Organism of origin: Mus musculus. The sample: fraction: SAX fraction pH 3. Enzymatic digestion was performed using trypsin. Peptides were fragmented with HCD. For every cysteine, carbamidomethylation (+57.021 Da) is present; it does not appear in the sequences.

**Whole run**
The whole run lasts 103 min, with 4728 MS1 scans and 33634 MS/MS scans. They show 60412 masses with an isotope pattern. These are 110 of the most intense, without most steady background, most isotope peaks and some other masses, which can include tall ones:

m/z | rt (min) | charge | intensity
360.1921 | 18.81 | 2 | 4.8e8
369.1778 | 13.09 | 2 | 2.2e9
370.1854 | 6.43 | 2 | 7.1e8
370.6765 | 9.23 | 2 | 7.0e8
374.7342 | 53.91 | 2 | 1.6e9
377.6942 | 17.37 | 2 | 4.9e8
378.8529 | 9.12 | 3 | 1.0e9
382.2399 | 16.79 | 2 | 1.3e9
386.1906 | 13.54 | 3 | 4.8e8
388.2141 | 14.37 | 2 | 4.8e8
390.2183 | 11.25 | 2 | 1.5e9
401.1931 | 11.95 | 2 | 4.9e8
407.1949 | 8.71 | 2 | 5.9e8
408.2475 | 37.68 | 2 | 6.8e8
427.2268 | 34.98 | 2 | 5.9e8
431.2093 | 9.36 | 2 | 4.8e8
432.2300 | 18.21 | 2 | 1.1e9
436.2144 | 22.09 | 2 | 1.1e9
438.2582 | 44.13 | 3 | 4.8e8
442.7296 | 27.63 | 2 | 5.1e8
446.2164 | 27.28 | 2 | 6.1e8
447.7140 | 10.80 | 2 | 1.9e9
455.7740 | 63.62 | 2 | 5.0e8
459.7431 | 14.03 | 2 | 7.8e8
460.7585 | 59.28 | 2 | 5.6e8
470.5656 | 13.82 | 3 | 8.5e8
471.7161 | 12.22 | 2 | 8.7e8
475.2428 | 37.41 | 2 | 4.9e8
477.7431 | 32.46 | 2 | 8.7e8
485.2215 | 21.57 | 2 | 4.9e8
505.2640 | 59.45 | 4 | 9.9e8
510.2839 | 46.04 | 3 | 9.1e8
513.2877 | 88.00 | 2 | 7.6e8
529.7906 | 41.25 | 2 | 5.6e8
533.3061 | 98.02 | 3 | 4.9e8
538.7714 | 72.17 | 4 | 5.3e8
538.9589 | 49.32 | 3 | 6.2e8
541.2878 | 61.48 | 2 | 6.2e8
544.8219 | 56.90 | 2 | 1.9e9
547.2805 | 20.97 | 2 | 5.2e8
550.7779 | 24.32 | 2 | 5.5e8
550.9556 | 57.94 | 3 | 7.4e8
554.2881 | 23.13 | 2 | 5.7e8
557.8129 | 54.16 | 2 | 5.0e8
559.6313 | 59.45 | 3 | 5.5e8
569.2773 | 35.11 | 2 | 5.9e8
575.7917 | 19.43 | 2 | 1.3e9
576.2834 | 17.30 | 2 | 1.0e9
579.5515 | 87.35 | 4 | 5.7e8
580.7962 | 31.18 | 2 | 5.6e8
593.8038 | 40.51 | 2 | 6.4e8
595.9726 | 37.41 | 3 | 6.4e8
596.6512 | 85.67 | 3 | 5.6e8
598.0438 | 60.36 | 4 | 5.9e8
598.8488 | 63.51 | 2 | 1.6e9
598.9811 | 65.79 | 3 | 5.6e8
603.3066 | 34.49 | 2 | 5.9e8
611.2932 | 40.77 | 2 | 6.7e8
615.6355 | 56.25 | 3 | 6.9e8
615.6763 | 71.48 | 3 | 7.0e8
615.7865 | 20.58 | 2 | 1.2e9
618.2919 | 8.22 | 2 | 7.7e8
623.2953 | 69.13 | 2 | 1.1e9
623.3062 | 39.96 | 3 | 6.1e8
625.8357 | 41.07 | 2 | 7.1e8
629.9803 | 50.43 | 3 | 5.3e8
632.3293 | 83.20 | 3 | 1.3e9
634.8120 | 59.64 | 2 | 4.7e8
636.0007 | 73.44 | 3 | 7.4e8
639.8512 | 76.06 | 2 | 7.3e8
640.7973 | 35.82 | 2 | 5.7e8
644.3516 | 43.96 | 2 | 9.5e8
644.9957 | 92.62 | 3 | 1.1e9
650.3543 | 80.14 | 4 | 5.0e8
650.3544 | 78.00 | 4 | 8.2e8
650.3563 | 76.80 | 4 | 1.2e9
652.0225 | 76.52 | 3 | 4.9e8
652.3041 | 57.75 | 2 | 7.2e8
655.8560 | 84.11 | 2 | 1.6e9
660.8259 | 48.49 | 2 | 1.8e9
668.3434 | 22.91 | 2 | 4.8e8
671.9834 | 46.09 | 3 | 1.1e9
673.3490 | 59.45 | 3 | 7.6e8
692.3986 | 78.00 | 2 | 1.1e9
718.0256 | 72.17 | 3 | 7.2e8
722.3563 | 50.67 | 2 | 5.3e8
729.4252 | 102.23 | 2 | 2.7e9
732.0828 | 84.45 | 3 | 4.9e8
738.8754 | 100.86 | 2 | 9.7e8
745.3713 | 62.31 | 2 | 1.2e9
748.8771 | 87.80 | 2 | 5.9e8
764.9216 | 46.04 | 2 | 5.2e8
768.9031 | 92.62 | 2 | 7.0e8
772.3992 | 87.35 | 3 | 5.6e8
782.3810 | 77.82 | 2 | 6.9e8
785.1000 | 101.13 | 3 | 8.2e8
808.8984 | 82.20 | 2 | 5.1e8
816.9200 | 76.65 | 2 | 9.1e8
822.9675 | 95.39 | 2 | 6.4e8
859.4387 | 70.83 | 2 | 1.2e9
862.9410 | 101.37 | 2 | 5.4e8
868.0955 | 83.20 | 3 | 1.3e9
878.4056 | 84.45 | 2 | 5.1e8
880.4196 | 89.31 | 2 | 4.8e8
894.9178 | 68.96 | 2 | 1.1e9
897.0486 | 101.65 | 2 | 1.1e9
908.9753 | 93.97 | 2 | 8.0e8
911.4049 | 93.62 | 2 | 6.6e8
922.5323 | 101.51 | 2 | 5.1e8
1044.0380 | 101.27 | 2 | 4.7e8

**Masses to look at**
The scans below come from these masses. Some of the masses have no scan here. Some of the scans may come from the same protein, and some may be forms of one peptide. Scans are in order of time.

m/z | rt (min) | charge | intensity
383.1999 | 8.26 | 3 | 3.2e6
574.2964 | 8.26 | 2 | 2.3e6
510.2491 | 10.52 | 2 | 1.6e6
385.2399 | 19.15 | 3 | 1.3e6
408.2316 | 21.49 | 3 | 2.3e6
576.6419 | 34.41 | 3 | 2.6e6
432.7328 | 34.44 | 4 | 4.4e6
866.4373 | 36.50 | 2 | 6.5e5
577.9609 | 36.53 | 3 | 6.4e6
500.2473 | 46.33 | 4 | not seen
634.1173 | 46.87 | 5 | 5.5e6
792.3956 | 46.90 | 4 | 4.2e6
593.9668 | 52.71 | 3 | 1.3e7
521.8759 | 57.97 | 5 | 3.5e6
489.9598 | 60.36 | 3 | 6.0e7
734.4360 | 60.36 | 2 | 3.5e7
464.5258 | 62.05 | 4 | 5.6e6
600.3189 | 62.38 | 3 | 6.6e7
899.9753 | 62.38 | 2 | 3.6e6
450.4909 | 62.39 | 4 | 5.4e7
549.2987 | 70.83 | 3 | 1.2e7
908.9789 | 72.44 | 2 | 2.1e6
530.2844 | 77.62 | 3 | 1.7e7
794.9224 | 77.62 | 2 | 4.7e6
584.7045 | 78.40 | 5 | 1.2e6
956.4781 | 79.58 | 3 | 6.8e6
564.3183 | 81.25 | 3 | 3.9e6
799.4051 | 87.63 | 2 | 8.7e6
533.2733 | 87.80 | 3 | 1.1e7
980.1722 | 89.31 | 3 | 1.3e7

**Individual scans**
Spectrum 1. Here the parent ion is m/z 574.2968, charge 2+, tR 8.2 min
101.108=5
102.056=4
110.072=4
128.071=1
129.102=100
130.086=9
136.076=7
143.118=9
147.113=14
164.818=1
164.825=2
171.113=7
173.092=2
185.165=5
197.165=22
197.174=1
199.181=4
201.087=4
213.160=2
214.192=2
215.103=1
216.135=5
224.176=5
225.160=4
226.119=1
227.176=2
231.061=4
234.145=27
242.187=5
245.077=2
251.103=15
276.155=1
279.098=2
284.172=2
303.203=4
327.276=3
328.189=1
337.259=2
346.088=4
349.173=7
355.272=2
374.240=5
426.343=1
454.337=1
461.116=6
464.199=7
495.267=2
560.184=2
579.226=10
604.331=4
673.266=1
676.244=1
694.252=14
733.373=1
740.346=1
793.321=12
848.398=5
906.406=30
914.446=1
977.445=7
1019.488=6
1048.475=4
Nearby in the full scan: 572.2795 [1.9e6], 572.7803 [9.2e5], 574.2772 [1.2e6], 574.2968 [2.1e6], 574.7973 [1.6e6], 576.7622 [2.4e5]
Peak labels: y1 at 147.113, y2 at 234.145, y3 at 349.173, y4 at 464.199, y5 at 579.226, y6 at 694.252, y7 at 793.321, y8 at 906.406, y9 at 1019.488, b2 at 242.187, b3 at 355.272, b4 at 454.337, b8 at 914.446, y1-H2O at 129.102, y1-NH3 at 130.086, y2-H2O at 216.135, y6-H2O at 676.244, b2-H2O at 224.176, b2-NH3 at 225.160, b3-H2O at 337.259, a1 at 101.108, a2 at 214.192, a3 at 327.276, a4 at 426.343, int(IV-CO) at 185.165, int(II-CO) at 199.181, int(IV) at 213.160, int(VD) at 215.103, int(II) at 227.176, int(DD) at 231.061, int(IVD) at 328.189, int(DDD) at 346.088, int(DDDD) at 461.116
Best hit: KIIVDDDDSK
Estimated confidence: 99%
Lower-ranked matches: none
Source protein: Maspardin (Spg21, Q9CQC8)
Likely interfering peptide: VAEDETEAGVK (2+, m/z 574.28): b2 at 171.113, y3 at 303.203, y4 at 374.240, y6 at 604.331, y7 at 733.373, y8 at 848.398, y9 at 977.445, y10 at 1048.475

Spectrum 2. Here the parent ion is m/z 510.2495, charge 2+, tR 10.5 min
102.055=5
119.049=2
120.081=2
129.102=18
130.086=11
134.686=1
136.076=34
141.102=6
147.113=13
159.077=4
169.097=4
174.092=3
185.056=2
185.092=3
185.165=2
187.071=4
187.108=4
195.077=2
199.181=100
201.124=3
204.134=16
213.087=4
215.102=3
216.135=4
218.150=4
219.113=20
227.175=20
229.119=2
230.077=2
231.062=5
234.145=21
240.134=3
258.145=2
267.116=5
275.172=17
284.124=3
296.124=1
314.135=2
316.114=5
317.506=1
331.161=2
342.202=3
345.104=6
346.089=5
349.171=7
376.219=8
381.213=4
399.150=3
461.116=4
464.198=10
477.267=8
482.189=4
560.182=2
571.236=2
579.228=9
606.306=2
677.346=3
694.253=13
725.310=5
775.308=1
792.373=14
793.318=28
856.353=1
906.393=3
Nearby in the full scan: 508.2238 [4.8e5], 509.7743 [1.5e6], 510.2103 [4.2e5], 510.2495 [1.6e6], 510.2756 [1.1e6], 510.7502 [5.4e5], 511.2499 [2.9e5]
Compared with scan 1, the neutral mass is about 128.09 Da lighter. The peaks in common include scan 1's y1, y2, y3, y4, y5, y6 and y7. Shifted by that mass: that scan's b3 to 227.175 (b2 here).
Peak labels: y1 at 147.113, y2 at 234.145, y3 at 349.171, y4 at 464.198, y5 at 579.228, y6 at 694.253, y7 at 793.318, b2 at 227.175, y1-H2O at 129.102, y1-NH3 at 130.086, y2-H2O at 216.135, y3-H2O at 331.161, y7-H2O at 775.308, a2 at 199.181, int(VD-CO) at 187.108, int(VD) at 215.102, int(DD) at 231.062, int(DDD) at 346.089, int(DDDD) at 461.116
Best hit: IIVDDDDSK
Estimated confidence: 99%
Lower-ranked matches: none
Source protein: Maspardin (Spg21, Q9CQC8)

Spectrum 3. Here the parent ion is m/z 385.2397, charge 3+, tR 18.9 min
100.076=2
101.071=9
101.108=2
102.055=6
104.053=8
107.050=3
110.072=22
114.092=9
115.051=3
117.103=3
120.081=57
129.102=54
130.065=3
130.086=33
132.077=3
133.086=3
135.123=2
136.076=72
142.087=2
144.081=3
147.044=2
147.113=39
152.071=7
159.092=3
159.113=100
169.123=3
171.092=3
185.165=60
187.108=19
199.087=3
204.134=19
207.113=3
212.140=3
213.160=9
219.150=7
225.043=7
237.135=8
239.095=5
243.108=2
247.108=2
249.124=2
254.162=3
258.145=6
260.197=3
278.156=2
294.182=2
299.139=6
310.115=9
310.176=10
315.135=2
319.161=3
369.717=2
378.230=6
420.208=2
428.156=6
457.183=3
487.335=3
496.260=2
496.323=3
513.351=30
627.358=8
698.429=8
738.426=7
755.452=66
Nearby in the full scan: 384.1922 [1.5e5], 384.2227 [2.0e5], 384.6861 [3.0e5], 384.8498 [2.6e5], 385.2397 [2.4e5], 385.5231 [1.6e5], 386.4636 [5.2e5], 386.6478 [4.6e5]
Peak labels: y1 at 147.113, y2 at 260.197, y4 at 513.351, y6 at 698.429, y7 at 755.452, y7^2 at 378.230, b2 at 213.160, y1-H2O at 129.102, y1-NH3 at 130.086, y4-NH3 at 496.323, y7-NH3^2 at 369.717, a2 at 185.165, int(GGQ) at 243.108, immonium Q at 101.071, immonium K at 101.108
Best hit: LVSVGGQPRIK
Estimated confidence: 98%
Lower-ranked matches: none
Source protein: Nicotinate phosphoribosyltransferase (Naprt, Q8CC86)

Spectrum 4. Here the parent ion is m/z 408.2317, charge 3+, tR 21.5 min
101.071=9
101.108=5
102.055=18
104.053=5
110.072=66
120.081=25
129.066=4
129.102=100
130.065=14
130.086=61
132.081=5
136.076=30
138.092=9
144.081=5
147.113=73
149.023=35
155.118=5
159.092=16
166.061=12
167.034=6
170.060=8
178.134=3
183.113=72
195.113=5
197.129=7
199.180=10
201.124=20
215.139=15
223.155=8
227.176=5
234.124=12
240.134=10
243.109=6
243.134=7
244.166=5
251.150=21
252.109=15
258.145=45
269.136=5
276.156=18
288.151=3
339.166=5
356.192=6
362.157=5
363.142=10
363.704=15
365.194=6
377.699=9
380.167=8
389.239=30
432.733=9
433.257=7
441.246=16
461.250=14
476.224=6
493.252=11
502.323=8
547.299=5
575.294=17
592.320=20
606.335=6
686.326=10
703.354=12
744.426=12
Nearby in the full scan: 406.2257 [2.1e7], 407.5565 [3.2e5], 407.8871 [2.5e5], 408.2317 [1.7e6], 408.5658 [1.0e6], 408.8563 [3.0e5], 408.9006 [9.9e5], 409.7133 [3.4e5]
Peak labels: y1 at 147.113, y2 at 276.156, y3 at 389.239, y4 at 502.323, y6 at 744.426, y7^2 at 441.246, b4^2 at 240.134, y1-H2O at 129.102, y1-NH3 at 130.086, y2-H2O at 258.145, y7-NH3^2 at 432.733, b4-H2O at 461.250, b5-H2O at 575.294, b5-H2O^2 at 288.151, b6-H2O at 703.354, a1 at 102.055, a2 at 201.124, int(LL-CO) at 199.180, int(LE-CO) at 215.139, int(IH-CO) at 223.155, int(LL) at 227.176, int(NQ) at 243.109, int(LE) at 243.134, int(IH) at 251.150, int(HN) at 252.109, int(NQL) at 356.192, int(IHN) at 365.194, int(HNQ) at 380.167, int(IHNQ) at 493.252, immonium Q at 101.071, immonium K at 101.108, immonium H at 110.072
Best hit: EVIHNQLLEK
Estimated confidence: 99%
Lower-ranked matches: none
Source protein: Prefoldin subunit 1 (Pfdn1, Q9CWM4)

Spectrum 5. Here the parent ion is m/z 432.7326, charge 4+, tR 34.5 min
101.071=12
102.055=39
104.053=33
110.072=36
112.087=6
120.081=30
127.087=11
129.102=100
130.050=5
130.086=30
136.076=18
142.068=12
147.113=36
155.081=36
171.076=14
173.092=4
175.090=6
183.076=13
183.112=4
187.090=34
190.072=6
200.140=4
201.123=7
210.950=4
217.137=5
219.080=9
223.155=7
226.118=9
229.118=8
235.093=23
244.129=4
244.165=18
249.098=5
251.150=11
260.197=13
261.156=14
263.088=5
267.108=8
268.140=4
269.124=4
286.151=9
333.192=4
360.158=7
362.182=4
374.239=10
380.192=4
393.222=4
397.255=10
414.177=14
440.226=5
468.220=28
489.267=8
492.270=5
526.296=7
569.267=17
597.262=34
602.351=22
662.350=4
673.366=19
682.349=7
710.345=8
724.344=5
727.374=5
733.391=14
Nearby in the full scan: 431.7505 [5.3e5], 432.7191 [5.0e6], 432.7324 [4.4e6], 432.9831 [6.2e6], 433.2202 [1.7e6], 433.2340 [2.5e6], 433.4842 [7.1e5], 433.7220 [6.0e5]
Peak labels: y1 at 147.113, y2 at 260.197, y3 at 397.255, y4 at 526.296, y5 at 673.366, y1-H2O at 129.102, y1-NH3 at 130.086, y8-NH3^2 at 492.270, b2-H2O at 183.076, b4-H2O at 468.220, b5-H2O at 597.262, b6-H2O at 710.345, a1 at 102.055, a2 at 173.092, int(EHL-H2O) at 362.182, int(EHL) at 380.192, int(FEH) at 414.177, immonium Q at 101.071, immonium H at 110.072, immonium R-NH3 at 112.087, immonium F at 120.081
Best hit: EAERELQAKFEHLK
Estimated confidence: 90%
Lower-ranked matches: none
Source protein: Septin-10 (Septin10, Q8C650)
Likely interfering peptide: MMLDLNK (2+, m/z 432.72): y2 at 261.156, b2 at 263.088, y3 at 374.239, y4 at 489.267, y5 at 602.351, y6 at 733.391

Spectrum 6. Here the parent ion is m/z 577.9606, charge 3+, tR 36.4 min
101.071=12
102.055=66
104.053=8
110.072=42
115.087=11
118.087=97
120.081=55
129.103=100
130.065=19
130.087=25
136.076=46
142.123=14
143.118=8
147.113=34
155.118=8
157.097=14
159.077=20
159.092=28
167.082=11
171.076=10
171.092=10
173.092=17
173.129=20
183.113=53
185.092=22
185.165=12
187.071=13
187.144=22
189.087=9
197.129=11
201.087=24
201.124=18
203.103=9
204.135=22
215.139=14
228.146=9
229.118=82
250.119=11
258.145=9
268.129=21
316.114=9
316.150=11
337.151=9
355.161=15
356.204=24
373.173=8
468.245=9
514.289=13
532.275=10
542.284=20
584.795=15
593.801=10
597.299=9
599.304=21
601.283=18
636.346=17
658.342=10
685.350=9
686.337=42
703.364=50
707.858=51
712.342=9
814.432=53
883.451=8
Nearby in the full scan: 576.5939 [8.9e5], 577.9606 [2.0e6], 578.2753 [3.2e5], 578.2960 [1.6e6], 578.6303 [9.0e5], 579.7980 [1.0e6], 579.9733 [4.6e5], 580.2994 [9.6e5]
Peak labels: y1 at 118.087, b2 at 228.146, b3 at 356.204, b4 at 542.284, b5 at 599.304, b6 at 686.337, b7 at 814.432, b11^2 at 593.801, b13^2 at 707.858, y2-H2O at 229.118, b11-H2O^2 at 584.795, a4 at 514.289, a6 at 658.342, int(DAE) at 316.114, int(SLD) at 316.150, int(PSTS) at 373.173, int(PSTSLD) at 601.283, immonium Q at 101.071, immonium E at 102.055, immonium W at 159.092
Best hit: RAQWGSKPSTSLDAEV
Estimated confidence: 99%
Lower-ranked matches: none
Source protein: Ladinin-1 (Lad1, P57016)

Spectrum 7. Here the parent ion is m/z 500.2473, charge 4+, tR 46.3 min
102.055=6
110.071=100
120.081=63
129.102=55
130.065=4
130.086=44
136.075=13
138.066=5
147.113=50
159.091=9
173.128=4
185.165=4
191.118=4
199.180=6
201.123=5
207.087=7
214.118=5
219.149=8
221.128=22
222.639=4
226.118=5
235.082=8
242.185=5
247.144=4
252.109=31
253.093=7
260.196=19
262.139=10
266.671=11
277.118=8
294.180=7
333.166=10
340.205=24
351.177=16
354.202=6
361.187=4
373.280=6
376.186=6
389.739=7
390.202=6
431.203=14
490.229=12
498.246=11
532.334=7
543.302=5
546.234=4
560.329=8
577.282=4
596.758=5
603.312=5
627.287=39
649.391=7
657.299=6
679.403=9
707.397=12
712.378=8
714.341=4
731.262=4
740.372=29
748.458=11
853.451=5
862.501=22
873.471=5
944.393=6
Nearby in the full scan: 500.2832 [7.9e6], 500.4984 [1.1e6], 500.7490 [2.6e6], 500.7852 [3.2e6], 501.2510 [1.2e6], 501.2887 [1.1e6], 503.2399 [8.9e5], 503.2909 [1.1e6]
Peak labels: y1 at 147.113, y2 at 262.139, y5 at 577.282, y6 at 714.341, y8 at 944.393, y9^2 at 546.234, y10^2 at 596.758, b5 at 560.329, b6 at 707.397, b6^2 at 354.202, y1-H2O at 129.102, y1-NH3 at 130.086, b5-NH3 at 543.302, a5 at 532.334, a6 at 679.403, immonium H at 110.071, immonium F at 120.081
Best hit: KRGFAFVTFDDHDTVDK
Estimated confidence: 99%
Lower-ranked matches: none
Source protein: Heterogeneous nuclear ribonucleoprotein A3 (Hnrnpa3, Q8BG05)
Likely interfering peptide: HNVFEILK (2+, m/z 500.28): b2 at 252.109, y2 at 260.196, b3 at 351.177, y3 at 373.280, b4 at 498.246, b5 at 627.287, y5 at 649.391, b6 at 740.372, y6 at 748.458, b7 at 853.451, y7 at 862.501

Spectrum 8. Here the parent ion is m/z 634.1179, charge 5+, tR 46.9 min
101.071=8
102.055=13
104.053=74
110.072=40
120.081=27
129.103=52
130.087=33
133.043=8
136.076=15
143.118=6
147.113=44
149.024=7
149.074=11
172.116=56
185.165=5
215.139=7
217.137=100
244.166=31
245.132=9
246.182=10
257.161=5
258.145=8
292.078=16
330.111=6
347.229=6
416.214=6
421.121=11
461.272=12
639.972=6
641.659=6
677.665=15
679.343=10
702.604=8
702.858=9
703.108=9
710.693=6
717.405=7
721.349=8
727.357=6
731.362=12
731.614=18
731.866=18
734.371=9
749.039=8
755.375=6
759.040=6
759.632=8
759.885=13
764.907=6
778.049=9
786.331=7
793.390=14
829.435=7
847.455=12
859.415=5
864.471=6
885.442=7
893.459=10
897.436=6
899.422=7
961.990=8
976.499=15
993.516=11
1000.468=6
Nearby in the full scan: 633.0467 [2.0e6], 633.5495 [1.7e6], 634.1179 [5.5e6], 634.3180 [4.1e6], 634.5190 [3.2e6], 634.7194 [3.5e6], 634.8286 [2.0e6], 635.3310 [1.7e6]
Peak labels: y1 at 147.113, y2 at 246.182, y3 at 347.229, y4 at 461.272, y6 at 679.343, y7 at 793.390, y13^2 at 764.907, y14^2 at 829.435, y15^2 at 893.459, y16^2 at 961.990, y16^3 at 641.659, b2 at 245.132, b16^3 at 677.665, b17^3 at 721.349, b18^3 at 759.040, y1-H2O at 129.103, y1-NH3 at 130.087, a2 at 217.137, int(LT) at 215.139, immonium Q at 101.071, immonium E at 102.055, immonium M at 104.053, immonium H at 110.072
Best hit: MIDERQQELTHQEHRVMLVNSMNTVK
Estimated confidence: 99%
Lower-ranked matches: none
Source protein: Vinculin (Vcl, Q64727)

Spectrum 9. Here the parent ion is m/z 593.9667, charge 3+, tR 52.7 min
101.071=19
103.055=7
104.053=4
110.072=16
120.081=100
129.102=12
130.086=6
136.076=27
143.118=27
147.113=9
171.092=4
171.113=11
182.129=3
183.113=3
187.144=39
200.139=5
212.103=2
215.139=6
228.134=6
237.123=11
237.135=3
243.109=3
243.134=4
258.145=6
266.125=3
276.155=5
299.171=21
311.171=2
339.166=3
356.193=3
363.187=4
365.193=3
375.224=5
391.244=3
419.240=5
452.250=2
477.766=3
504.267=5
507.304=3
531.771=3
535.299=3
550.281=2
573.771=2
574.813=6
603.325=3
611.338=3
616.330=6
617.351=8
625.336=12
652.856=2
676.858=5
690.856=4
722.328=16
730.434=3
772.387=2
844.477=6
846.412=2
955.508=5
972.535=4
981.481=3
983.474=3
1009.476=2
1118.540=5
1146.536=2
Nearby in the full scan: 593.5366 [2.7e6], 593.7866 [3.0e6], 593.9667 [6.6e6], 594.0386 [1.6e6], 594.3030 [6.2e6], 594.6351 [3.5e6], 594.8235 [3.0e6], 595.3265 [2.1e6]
Peak labels: y2 at 237.123, b2 at 171.113, b3 at 299.171, b5 at 535.299, b10^2 at 574.813, b11^2 at 625.336, b12^2 at 690.856, b13^2 at 772.387, y14-NH3^2 at 846.412, b11-H2O^2 at 616.330, a2 at 143.118, a5 at 507.304, int(TL-CO) at 187.144, int(VQ-CO) at 200.139, int(TL) at 215.139, int(VQ) at 228.134, int(VH) at 237.135, int(HQ) at 266.125, int(QVH) at 365.193, immonium Q at 101.071, immonium M at 104.053, immonium H at 110.072, immonium F at 120.081, immonium Y at 136.076
Best hit: AVQVHQDTLRTMYFA
Estimated confidence: 99%
Lower-ranked matches: none
Source protein: Protein argonaute-2 (Ago2, Q8CJG0) (or a close relative)

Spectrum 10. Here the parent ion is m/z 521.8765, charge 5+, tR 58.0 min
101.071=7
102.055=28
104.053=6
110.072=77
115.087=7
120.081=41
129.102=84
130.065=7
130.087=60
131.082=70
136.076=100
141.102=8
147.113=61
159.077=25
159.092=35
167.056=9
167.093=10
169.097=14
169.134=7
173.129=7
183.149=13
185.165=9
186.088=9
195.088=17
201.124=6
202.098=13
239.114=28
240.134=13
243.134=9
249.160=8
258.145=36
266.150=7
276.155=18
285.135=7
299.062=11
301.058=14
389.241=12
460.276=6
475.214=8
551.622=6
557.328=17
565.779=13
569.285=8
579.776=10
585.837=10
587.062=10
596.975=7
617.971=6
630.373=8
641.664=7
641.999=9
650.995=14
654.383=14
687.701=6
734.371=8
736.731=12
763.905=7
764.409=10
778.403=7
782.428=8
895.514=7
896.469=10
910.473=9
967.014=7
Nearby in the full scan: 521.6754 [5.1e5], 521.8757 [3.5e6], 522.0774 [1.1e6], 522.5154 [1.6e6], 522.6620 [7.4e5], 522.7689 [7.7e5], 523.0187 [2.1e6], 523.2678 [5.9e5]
Peak labels: y1 at 147.113, y2 at 276.155, y3 at 389.241, y4 at 460.276, y5 at 557.328, y6 at 654.383, y11^2 at 585.837, y18^3 at 687.701, y19^3 at 736.731, b2 at 159.077, b10^2 at 579.776, b16^3 at 617.971, b17^3 at 650.995, y1-H2O at 129.102, y1-NH3 at 130.087, y2-H2O at 258.145, a2 at 131.082, int(PA-CO) at 141.102, int(PA) at 169.097, int(TH) at 239.114, int(LE) at 243.134, int(PPA) at 266.150, int(HF) at 285.135, immonium E at 102.055, immonium H at 110.072, immonium F at 120.081, immonium Y at 136.076
Best hit: SATHFTGRYHYLGGRFVPPALEK selected as M+1
Estimated confidence: 99%
Lower-ranked matches: none
Source protein: NAD(P)H-hydrate epimerase (Naxe, Q8K4Z3)

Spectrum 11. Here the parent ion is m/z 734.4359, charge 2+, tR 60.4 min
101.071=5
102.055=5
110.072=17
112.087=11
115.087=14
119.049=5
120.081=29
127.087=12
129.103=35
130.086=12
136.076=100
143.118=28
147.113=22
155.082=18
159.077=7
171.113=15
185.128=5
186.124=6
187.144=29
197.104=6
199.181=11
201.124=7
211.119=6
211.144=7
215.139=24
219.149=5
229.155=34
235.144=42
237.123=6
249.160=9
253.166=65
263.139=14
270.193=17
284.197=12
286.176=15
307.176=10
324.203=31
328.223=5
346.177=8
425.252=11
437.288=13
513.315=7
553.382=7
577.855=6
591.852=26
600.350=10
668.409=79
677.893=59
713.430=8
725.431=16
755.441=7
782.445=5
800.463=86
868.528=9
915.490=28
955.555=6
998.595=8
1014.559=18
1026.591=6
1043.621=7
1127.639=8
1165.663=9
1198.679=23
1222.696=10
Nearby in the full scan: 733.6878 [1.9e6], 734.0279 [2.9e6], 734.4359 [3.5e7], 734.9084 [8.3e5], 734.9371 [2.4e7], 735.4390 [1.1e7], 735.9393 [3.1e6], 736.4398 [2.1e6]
Peak labels: y2 at 229.155, y3 at 286.176, y5 at 513.315, y6 at 600.350, y7 at 713.430, y8 at 800.463, y9 at 915.490, y10 at 1014.559, y11 at 1127.639, y12 at 1198.679, y13^2 at 677.893, b2 at 270.193, b5 at 553.382, b6 at 668.409, b7 at 755.441, b8 at 868.528, b9 at 955.555, b10 at 1026.591, b11^2 at 591.852, y2-H2O at 211.144, y4-NH3 at 425.252, y8-H2O at 782.445, b2-NH3 at 253.166, b3-NH3 at 324.203, b4-NH3 at 437.288, b11-NH3 at 1165.663, b12-NH3 at 1222.696, a10 at 998.595, parent-H2O^2 at 725.431, int(GP-CO) at 127.087, int(GP) at 155.082, int(SA) at 159.077, int(AL) at 185.128, int(SL) at 201.124, int(ALV) at 284.197, immonium R-NH3 at 112.087
Best hit: LRALVDSLSARGPL
Estimated confidence: 99%
Lower-ranked matches: none
Source protein: Nicotinate phosphoribosyltransferase (Naprt, Q8CC86)

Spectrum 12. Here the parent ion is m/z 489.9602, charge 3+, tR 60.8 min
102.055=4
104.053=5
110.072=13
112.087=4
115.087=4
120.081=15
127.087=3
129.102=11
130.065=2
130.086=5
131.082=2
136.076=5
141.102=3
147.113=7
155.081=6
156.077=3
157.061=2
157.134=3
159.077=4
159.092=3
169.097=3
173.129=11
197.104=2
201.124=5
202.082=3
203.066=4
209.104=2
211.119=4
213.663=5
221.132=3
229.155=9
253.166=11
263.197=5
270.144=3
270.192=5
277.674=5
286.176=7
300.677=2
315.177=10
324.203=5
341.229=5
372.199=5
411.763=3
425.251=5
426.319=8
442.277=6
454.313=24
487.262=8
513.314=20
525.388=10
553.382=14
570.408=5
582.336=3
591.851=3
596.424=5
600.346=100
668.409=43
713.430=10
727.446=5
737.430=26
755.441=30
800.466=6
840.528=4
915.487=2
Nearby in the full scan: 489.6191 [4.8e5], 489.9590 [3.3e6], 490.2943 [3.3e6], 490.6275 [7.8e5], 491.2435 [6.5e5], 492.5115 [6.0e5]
The same neutral mass as scan 11, in a different charge state and at about the same time. The peaks in common include that scan's b11^2, y2, y3, y5, y6, y7, y8 and y9.
Peak labels: y2 at 229.155, y3 at 286.176, y4 at 442.277, y5 at 513.314, y6 at 600.346, y6^2 at 300.677, y7 at 713.430, y8 at 800.466, y9 at 915.487, b2 at 270.192, b3 at 341.229, b4 at 454.313, b5 at 553.382, b6 at 668.409, b7 at 755.441, b11^2 at 591.851, y4-NH3 at 425.251, y6-H2O at 582.336, b2-NH3 at 253.166, b2-NH3^2 at 127.087, b3-NH3 at 324.203, b7-H2O at 737.430, a4 at 426.319, a5 at 525.388, a7 at 727.446, int(SA-CO) at 131.082, int(GP) at 155.081, int(SA) at 159.077, int(SL-CO) at 173.129, int(SL) at 201.124, int(DS) at 203.066, int(SAR) at 315.177, int(SARG) at 372.199, immonium R-NH3 at 112.087
Best hit: LRALVDSLSARGPL
Estimated confidence: 99%
Lower-ranked matches: none
Source protein: Nicotinate phosphoribosyltransferase (Naprt, Q8CC86)

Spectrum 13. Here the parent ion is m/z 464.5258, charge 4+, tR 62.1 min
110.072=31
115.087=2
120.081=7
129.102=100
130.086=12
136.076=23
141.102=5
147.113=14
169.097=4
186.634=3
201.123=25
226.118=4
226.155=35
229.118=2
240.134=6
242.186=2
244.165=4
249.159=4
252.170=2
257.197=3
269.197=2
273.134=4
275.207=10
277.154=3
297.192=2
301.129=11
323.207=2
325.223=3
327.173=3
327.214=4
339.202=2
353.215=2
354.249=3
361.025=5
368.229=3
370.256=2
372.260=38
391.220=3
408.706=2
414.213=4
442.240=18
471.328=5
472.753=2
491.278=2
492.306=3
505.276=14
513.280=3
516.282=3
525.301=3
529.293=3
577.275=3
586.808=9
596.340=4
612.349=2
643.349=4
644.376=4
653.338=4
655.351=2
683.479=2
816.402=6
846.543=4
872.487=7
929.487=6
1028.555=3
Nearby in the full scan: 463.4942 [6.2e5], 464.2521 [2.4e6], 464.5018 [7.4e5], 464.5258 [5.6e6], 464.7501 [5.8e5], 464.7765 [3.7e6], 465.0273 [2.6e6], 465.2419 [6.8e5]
Peak labels: y1 at 147.113, y2 at 275.207, y3 at 372.260, y3^2 at 186.634, y4 at 471.328, y6 at 683.479, y7 at 846.543, y8^2 at 492.306, b2 at 229.118, b5 at 525.301, b6 at 596.340, b8 at 872.487, b9^2 at 505.276, b10^2 at 586.808, b11^2 at 643.349, y1-H2O at 129.102, y1-NH3 at 130.086, y2-H2O at 257.197, y3-H2O at 354.249, b3-H2O at 339.202, a2 at 201.123, int(PA-CO) at 141.102, int(PA) at 169.097, int(KP) at 226.155, int(PAA) at 240.134, int(IK) at 242.186, int(LY-CO) at 249.159, int(YH-CO) at 273.134, int(LY) at 277.154, int(KPA) at 297.192, int(YH) at 301.129, int(VPK) at 325.223, int(PAAL) at 353.215, int(KPAA) at 368.229, int(LYH) at 414.213, int(HYLV) at 513.280, int(PAALY) at 516.282, int(LYHY) at 577.275, int(PAALYH) at 653.338, immonium H at 110.072, immonium Y at 136.076
Best hit: DIKPAALYHYLVVPKK
Estimated confidence: 99%
Lower-ranked matches: none
Source protein: Adenosine 5'-monophosphoramidase HINT3 (Hint3, Q9CPS6)

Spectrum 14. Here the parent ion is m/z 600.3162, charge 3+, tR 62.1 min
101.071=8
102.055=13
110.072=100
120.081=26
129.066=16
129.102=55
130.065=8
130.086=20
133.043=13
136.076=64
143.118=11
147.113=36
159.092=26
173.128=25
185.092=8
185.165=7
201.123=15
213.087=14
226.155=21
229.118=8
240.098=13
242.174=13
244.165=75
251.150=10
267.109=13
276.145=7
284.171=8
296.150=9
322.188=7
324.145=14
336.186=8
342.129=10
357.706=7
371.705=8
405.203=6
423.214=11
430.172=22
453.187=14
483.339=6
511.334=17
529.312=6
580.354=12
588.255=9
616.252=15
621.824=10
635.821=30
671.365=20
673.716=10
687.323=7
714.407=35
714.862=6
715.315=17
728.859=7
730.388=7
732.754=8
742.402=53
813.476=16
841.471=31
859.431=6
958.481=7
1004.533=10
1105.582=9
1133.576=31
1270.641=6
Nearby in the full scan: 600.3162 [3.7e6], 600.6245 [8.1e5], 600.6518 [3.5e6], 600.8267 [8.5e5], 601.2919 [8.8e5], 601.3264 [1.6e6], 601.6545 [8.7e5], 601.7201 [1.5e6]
Peak labels: y1 at 147.113, y2 at 244.165, y4 at 529.312, y7 at 958.481, b5 at 511.334, b6 at 671.365, b6^2 at 336.186, b7 at 742.402, b7^2 at 371.705, b8 at 841.471, b9 at 1004.533, b10 at 1133.576, b11 at 1270.641, b11^2 at 635.821, b12^2 at 728.859, y1-H2O at 129.102, y1-NH3 at 130.086, y2-H2O at 226.155, a2 at 143.118, a5 at 483.339, a7 at 714.407, a8 at 813.476, a10 at 1105.582, int(EH) at 267.109, int(HW-CO) at 296.150, int(HW) at 324.145, int(HWV) at 423.214, int(YEH) at 430.172, int(EHW) at 453.187, int(YEHW) at 616.252, immonium E at 102.055, immonium H at 110.072, immonium C(cam) at 133.043, immonium Y at 136.076, immonium W at 159.092
Best hit: AVRALCAVYEHWVPK
Estimated confidence: 90%
Lower-ranked matches: none
Source protein: UDP-glucose 6-dehydrogenase (Ugdh, O70475)

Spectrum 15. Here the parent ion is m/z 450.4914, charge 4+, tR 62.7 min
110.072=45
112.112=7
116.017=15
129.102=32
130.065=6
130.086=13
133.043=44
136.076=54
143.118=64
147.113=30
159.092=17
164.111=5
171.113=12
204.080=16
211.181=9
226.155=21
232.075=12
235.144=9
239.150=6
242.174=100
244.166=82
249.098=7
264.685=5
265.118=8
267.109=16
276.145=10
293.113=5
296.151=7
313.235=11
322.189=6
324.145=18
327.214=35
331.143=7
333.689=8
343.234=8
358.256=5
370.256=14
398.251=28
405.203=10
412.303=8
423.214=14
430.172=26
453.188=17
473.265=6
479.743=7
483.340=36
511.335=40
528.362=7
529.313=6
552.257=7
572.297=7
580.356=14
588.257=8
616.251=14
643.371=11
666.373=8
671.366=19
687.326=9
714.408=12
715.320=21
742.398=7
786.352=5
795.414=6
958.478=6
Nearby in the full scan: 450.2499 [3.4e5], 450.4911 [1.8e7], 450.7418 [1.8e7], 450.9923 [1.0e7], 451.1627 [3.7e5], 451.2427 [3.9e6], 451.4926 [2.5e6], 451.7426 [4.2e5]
The same neutral mass as scan 14, in a different charge state. Shared peaks include that scan's b5, b6, b7, y1, y2, y4 and y7.
Peak labels: y1 at 147.113, y2 at 244.166, y3 at 343.234, y4 at 529.313, y5 at 666.373, y5^2 at 333.689, y6 at 795.414, y7 at 958.478, y7^2 at 479.743, b2 at 171.113, b3 at 327.214, b3^2 at 164.111, b4 at 398.251, b5 at 511.335, b6 at 671.366, b7 at 742.398, y1-H2O at 129.102, y1-NH3 at 130.086, y2-H2O at 226.155, a2 at 143.118, a4 at 370.256, a5 at 483.340, a6 at 643.371, a7 at 714.408, int(CA-CO) at 204.080, int(CA) at 232.075, int(EH-H2O) at 249.098, int(YE-CO) at 265.118, int(EH) at 267.109, int(YE) at 293.113, int(HW-CO) at 296.151, int(HW) at 324.145, int(CAV) at 331.143, int(HWV) at 423.214, int(YEH) at 430.172, int(EHW) at 453.188, int(EHWV) at 552.257, int(YEHW) at 616.251, immonium H at 110.072, immonium C(cam) at 133.043, immonium Y at 136.076, immonium W at 159.092
Best hit: AVRALCAVYEHWVPK
Estimated confidence: 99%
Lower-ranked matches: none
Source protein: UDP-glucose 6-dehydrogenase (Ugdh, O70475)

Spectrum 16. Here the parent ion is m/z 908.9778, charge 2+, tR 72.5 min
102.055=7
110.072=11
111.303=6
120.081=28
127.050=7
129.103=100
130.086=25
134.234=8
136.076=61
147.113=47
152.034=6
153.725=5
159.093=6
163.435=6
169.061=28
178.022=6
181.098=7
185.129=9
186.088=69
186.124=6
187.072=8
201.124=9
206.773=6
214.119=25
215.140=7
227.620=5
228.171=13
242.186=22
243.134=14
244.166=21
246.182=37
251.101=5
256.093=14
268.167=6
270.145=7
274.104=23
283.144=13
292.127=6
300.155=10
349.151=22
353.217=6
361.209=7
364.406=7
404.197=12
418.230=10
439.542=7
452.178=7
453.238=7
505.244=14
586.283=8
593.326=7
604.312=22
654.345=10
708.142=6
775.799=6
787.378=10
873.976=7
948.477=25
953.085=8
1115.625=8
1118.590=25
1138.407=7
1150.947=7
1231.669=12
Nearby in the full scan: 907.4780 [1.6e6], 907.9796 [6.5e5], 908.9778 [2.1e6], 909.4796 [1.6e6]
Peak labels: y1 at 147.113, y2 at 244.166, y3 at 404.197, y4 at 505.244, y5 at 604.312, y9 at 948.477, y11 at 1118.590, y12 at 1231.669, b3 at 274.104, b6 at 586.283, y1-H2O at 129.103, y1-NH3 at 130.086, b2-H2O at 127.050, b3-H2O at 256.093, immonium E at 102.055
Best hit: GSEVNVIGIGTSVVTCPK
Estimated confidence: 99%
Lower-ranked matches: none
Source protein: Nicotinate phosphoribosyltransferase (Naprt, Q8CC86)

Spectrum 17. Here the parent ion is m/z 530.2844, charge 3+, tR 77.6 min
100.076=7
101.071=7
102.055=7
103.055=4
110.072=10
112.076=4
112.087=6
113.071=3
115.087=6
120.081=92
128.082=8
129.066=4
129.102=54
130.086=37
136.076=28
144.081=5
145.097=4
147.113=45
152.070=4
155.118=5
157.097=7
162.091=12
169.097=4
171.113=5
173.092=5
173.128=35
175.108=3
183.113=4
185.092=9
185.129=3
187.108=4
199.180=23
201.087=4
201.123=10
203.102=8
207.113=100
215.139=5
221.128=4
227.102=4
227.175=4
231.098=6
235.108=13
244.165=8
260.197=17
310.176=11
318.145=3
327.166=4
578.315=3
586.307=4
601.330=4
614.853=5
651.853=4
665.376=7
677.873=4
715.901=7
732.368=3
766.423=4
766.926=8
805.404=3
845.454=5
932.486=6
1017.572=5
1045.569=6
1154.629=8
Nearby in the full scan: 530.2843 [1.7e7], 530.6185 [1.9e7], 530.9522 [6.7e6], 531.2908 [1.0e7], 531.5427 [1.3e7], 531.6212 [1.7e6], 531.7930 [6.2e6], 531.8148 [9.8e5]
Peak labels: y1 at 147.113, y2 at 310.176, y9 at 1154.629, y11^2 at 677.873, b2 at 235.108, y1-H2O at 129.102, y1-NH3 at 130.086, b3-H2O at 318.145, a2 at 207.113, int(TV-CO) at 173.128, int(TV-H2O) at 183.113, int(TV) at 201.123, int(TE-CO) at 203.102, int(TE) at 231.098, immonium E at 102.055, immonium R-NH3 at 112.087, immonium F at 120.081, immonium Y at 136.076
Best hit: SFTVTELRTMIYK
Estimated confidence: 90%
Lower-ranked matches: none
Source protein: Endoribonuclease LACTB2 (Lactb2, Q99KR3)

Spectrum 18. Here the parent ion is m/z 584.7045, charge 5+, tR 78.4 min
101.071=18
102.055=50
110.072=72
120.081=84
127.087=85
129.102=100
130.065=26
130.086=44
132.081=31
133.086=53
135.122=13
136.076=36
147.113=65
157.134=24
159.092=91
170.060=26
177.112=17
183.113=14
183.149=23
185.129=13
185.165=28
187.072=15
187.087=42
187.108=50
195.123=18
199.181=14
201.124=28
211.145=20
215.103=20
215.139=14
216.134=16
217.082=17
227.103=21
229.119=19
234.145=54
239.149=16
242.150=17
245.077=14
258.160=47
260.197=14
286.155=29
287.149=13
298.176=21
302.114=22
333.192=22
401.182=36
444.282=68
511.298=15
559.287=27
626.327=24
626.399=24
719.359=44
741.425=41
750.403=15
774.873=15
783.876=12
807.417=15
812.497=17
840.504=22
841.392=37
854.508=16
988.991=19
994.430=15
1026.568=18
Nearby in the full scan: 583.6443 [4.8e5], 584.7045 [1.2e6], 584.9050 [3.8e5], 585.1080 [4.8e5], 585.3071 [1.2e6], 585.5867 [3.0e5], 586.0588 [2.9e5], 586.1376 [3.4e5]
Peak labels: y1 at 147.113, y2 at 234.145, y4 at 444.282, y10^2 at 511.298, y12^2 at 626.327, y14^2 at 719.359, y15^2 at 783.876, y16^2 at 841.392, y23^3 at 807.417, b2 at 286.155, b3 at 401.182, b9 at 1026.568, y1-H2O at 129.102, y1-NH3 at 130.086, y2-H2O at 216.134, y15-H2O^2 at 774.873, a2 at 258.160, int(PLS) at 298.176, immonium E at 102.055, immonium H at 110.072, immonium W at 159.092
Best hit: VWDVIGRSLVIDEGEDDLGRGGHPLSK
Estimated confidence: 90%
Lower-ranked matches: none
Source protein: Copper chaperone for superoxide dismutase (Ccs, Q9WU84)

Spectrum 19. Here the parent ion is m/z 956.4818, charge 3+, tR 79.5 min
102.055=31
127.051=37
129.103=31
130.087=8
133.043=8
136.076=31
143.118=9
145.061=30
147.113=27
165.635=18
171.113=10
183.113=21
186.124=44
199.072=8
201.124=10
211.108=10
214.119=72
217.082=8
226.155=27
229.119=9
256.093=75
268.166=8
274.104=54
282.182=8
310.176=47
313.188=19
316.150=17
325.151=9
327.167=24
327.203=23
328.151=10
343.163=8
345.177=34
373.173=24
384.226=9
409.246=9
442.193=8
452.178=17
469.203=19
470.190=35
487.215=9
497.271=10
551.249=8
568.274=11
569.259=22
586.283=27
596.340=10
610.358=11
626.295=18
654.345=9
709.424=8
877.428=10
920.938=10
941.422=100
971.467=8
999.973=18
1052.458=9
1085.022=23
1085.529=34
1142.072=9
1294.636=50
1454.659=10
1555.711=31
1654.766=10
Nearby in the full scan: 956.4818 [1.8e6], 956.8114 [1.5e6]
Against scan 16, the neutral mass is about 1050.48 Da heavier. Recurring here: scan 16's b3, b6 and y1. Shifted by that mass: scan 16's y2 to 1294.636 (y11 here), y3 to 1454.659 (y12 here), y4 to 1555.711 (y13 here), y5 to 1654.766 (y14 here).
Peak labels: y1 at 147.113, y2 at 310.176, y3 at 409.246, y5 at 626.295, y8 at 941.422, y11 at 1294.636, y12 at 1454.659, y13 at 1555.711, y14 at 1654.766, y15^2 at 877.428, y16^2 at 920.938, y17^2 at 971.467, y18^2 at 999.973, y20^2 at 1085.022, b2 at 145.061, b3 at 274.104, b4 at 373.173, b5 at 487.215, b6 at 586.283, y1-H2O at 129.103, y1-NH3 at 130.087, y9-NH3 at 1052.458, b2-H2O at 127.051, b3-H2O at 256.093, b5-H2O at 469.203, b5-NH3 at 470.190, b6-H2O at 568.274, b6-NH3 at 569.259, a4 at 345.177, int(IG-CO) at 143.118, int(IG) at 171.113, int(VT-H2O) at 183.113, int(VN-CO) at 186.124, int(SE-H2O) at 199.072, int(VT) at 201.124, int(EV-H2O) at 211.108, int(VN) at 214.119, int(SE) at 217.082, int(PK) at 226.155, int(EV) at 229.119, int(VNV) at 313.188, int(SEV) at 316.150, int(EVN-H2O) at 325.151, int(NVI) at 327.203, int(EVN) at 343.163, int(NVIG) at 384.226, immonium E at 102.055, immonium C(cam) at 133.043, immonium Y at 136.076, y20^2 isotope at 1085.529
Best hit: GSEVNVIGIGTSVVTCPKQPSMGCVYK
Estimated confidence: 90%
Lower-ranked matches: none
Source protein: Nicotinate phosphoribosyltransferase (Naprt, Q8CC86)

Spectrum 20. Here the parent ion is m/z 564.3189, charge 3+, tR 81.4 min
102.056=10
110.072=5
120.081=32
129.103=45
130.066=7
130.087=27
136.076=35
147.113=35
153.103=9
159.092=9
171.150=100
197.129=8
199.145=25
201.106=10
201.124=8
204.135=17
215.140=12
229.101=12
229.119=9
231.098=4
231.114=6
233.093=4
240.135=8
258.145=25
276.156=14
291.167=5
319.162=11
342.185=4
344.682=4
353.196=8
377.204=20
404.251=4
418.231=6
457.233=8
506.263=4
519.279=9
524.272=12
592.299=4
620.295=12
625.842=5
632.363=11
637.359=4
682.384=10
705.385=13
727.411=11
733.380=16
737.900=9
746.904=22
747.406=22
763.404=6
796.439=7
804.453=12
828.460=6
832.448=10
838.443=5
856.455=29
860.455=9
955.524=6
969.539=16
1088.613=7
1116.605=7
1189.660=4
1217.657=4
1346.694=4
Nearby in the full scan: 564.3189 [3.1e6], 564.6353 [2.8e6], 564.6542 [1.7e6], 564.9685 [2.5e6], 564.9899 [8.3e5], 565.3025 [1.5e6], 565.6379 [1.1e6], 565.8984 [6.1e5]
Peak labels: y1 at 147.113, y2 at 276.156, y3 at 377.204, y4 at 524.272, y5 at 637.359, y10^2 at 625.842, y11^2 at 682.384, y12^2 at 746.904, y13^2 at 796.439, b2 at 199.145, y1-H2O at 129.103, y1-NH3 at 130.087, y2-H2O at 258.145, y4-H2O at 506.263, y12-H2O^2 at 737.900, a2 at 171.150, int(IS) at 201.124, int(VE) at 229.119, int(TE) at 231.098, immonium E at 102.056, immonium F at 120.081, y12^2 isotope at 747.406
Best hit: VVEISRLQEIFTEK
Estimated confidence: 99%
Lower-ranked matches: none
Source protein: Syntaxin-18 (Stx18, Q8VDS8)

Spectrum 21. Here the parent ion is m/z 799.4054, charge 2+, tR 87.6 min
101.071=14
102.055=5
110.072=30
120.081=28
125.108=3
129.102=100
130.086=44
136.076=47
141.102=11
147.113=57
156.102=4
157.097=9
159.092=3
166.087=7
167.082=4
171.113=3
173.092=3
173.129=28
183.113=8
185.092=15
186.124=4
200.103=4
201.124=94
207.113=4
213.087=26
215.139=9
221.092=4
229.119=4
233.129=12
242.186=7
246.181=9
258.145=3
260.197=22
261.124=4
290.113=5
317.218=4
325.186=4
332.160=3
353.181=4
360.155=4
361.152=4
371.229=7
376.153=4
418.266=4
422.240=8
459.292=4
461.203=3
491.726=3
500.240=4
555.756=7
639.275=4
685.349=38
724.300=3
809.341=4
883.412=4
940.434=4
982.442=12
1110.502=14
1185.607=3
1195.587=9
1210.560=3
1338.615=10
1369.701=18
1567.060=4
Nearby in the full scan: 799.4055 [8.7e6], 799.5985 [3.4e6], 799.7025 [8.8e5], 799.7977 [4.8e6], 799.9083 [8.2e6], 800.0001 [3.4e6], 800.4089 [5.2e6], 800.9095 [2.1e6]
Peak labels: y1 at 147.113, y2 at 260.197, y4 at 459.292, y9 at 1185.607, y11 at 1369.701, y11^2 at 685.349, b2 at 229.119, b10 at 1210.560, b11 at 1338.615, y1-H2O at 129.102, y1-NH3 at 130.086, y2-H2O at 242.186, y3-NH3 at 371.229, a2 at 201.124, int(PS-CO) at 157.097, int(PS-H2O) at 167.082, int(PS) at 185.092, int(AQ) at 200.103, int(PSF) at 332.160, int(PSFE) at 461.203, immonium Q at 101.071, immonium E at 102.055, immonium F at 120.081, immonium Y at 136.076
Best hit: DIPSFERYMAQLK
Estimated confidence: 99%
Lower-ranked matches: none
Source protein: 26S proteasome non-ATPase regulatory subunit 8 (Psmd8, Q9CX56)

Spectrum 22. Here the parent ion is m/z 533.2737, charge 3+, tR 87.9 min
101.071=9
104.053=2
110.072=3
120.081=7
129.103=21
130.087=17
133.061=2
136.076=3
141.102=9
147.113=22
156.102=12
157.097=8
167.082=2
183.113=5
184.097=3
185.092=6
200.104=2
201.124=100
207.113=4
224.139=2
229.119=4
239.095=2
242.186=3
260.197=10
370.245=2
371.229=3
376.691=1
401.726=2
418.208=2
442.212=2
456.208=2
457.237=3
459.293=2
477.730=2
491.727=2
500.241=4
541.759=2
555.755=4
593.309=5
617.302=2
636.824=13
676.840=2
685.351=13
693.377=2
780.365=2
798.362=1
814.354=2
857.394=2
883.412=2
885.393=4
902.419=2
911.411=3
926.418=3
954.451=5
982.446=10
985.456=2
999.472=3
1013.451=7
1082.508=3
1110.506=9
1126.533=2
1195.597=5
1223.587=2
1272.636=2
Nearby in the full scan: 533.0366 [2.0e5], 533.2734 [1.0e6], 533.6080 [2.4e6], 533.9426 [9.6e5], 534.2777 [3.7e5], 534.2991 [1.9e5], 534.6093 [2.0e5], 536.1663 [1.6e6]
The same neutral mass as scan 21, at another charge and at about the same time. The peaks in common include that scan's b2, y1, y2, y4 and y11^2.
Peak labels: y1 at 147.113, y2 at 260.197, y4 at 459.293, y9^2 at 593.309, y10 at 1272.636, y10^2 at 636.824, y11^2 at 685.351, y11^3 at 457.237, b2 at 229.119, y1-H2O at 129.103, y1-NH3 at 130.087, y2-H2O at 242.186, y3-H2O at 370.245, y3-NH3 at 371.229, y11-NH3^2 at 676.840, a2 at 201.124, int(PS-CO) at 157.097, int(PS-H2O) at 167.082, int(PS) at 185.092, int(AQ) at 200.104, int(PSFER) at 617.302, int(PSFERY) at 780.365, immonium Q at 101.071, immonium M at 104.053, immonium F at 120.081, immonium Y at 136.076
Best hit: DIPSFERYMAQLK
Estimated confidence: 99%
Lower-ranked matches: none
Source protein: 26S proteasome non-ATPase regulatory subunit 8 (Psmd8, Q9CX56)

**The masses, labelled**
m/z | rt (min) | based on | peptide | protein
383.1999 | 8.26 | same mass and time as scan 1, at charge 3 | KIIVDDDDSK | Spg21
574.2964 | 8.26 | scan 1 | KIIVDDDDSK | Spg21
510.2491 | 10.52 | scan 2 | IIVDDDDSK | Spg21
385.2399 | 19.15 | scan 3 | LVSVGGQPRIK | Naprt
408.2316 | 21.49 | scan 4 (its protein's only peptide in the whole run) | EVIHNQLLEK | Pfdn1 (rests on one peptide)
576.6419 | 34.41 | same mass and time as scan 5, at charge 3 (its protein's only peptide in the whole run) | EAERELQAKFEHLK | Septin10 (rests on one peptide)
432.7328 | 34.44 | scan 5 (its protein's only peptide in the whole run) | EAERELQAKFEHLK | Septin10 (rests on one peptide)
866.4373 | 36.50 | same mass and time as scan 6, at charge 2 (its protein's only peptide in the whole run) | RAQWGSKPSTSLDAEV | Lad1 (rests on one peptide)
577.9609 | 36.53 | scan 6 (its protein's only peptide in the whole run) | RAQWGSKPSTSLDAEV | Lad1 (rests on one peptide)
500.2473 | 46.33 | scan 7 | KRGFAFVTFDDHDTVDK | Hnrnpa3
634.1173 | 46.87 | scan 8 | MIDERQQELTHQEHRVMLVNSMNTVK | Vcl
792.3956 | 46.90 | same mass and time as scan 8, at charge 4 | MIDERQQELTHQEHRVMLVNSMNTVK | Vcl
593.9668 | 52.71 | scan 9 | AVQVHQDTLRTMYFA | Ago2 (or a close relative)
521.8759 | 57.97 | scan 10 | SATHFTGRYHYLGGRFVPPALEK selected as M+1 | Naxe
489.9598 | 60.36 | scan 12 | LRALVDSLSARGPL | Naprt
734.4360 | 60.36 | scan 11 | LRALVDSLSARGPL | Naprt
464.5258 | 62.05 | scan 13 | DIKPAALYHYLVVPKK | Hint3
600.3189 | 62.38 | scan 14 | AVRALCAVYEHWVPK | Ugdh
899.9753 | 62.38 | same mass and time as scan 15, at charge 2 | AVRALCAVYEHWVPK | Ugdh
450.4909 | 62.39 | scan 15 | AVRALCAVYEHWVPK | Ugdh
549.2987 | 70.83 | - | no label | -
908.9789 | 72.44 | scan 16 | GSEVNVIGIGTSVVTCPK | Naprt
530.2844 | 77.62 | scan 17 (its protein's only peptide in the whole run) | SFTVTELRTMIYK | Lactb2 (rests on one peptide)
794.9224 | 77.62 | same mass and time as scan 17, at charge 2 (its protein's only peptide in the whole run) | SFTVTELRTMIYK | Lactb2 (rests on one peptide)
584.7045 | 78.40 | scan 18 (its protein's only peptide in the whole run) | VWDVIGRSLVIDEGEDDLGRGGHPLSK | Ccs (rests on one peptide)
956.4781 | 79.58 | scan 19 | GSEVNVIGIGTSVVTCPKQPSMGCVYK | Naprt
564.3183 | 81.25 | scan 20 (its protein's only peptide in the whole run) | VVEISRLQEIFTEK | Stx18 (rests on one peptide)
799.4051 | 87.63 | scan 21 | DIPSFERYMAQLK | Psmd8
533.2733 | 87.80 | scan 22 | DIPSFERYMAQLK | Psmd8
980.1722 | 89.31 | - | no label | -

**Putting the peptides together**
- Scans 1 and 2: 2 peptides of Maspardin (Spg21, Q9CQC8). These scans cover residues 21-30 of its 308 residues.
- Scans 3, 11, 12, 16 and 19: 4 peptides of Nicotinate phosphoribosyltransferase (Naprt, Q8CC86). These scans cover residues 370-407 and 525-538 of its 538 residues.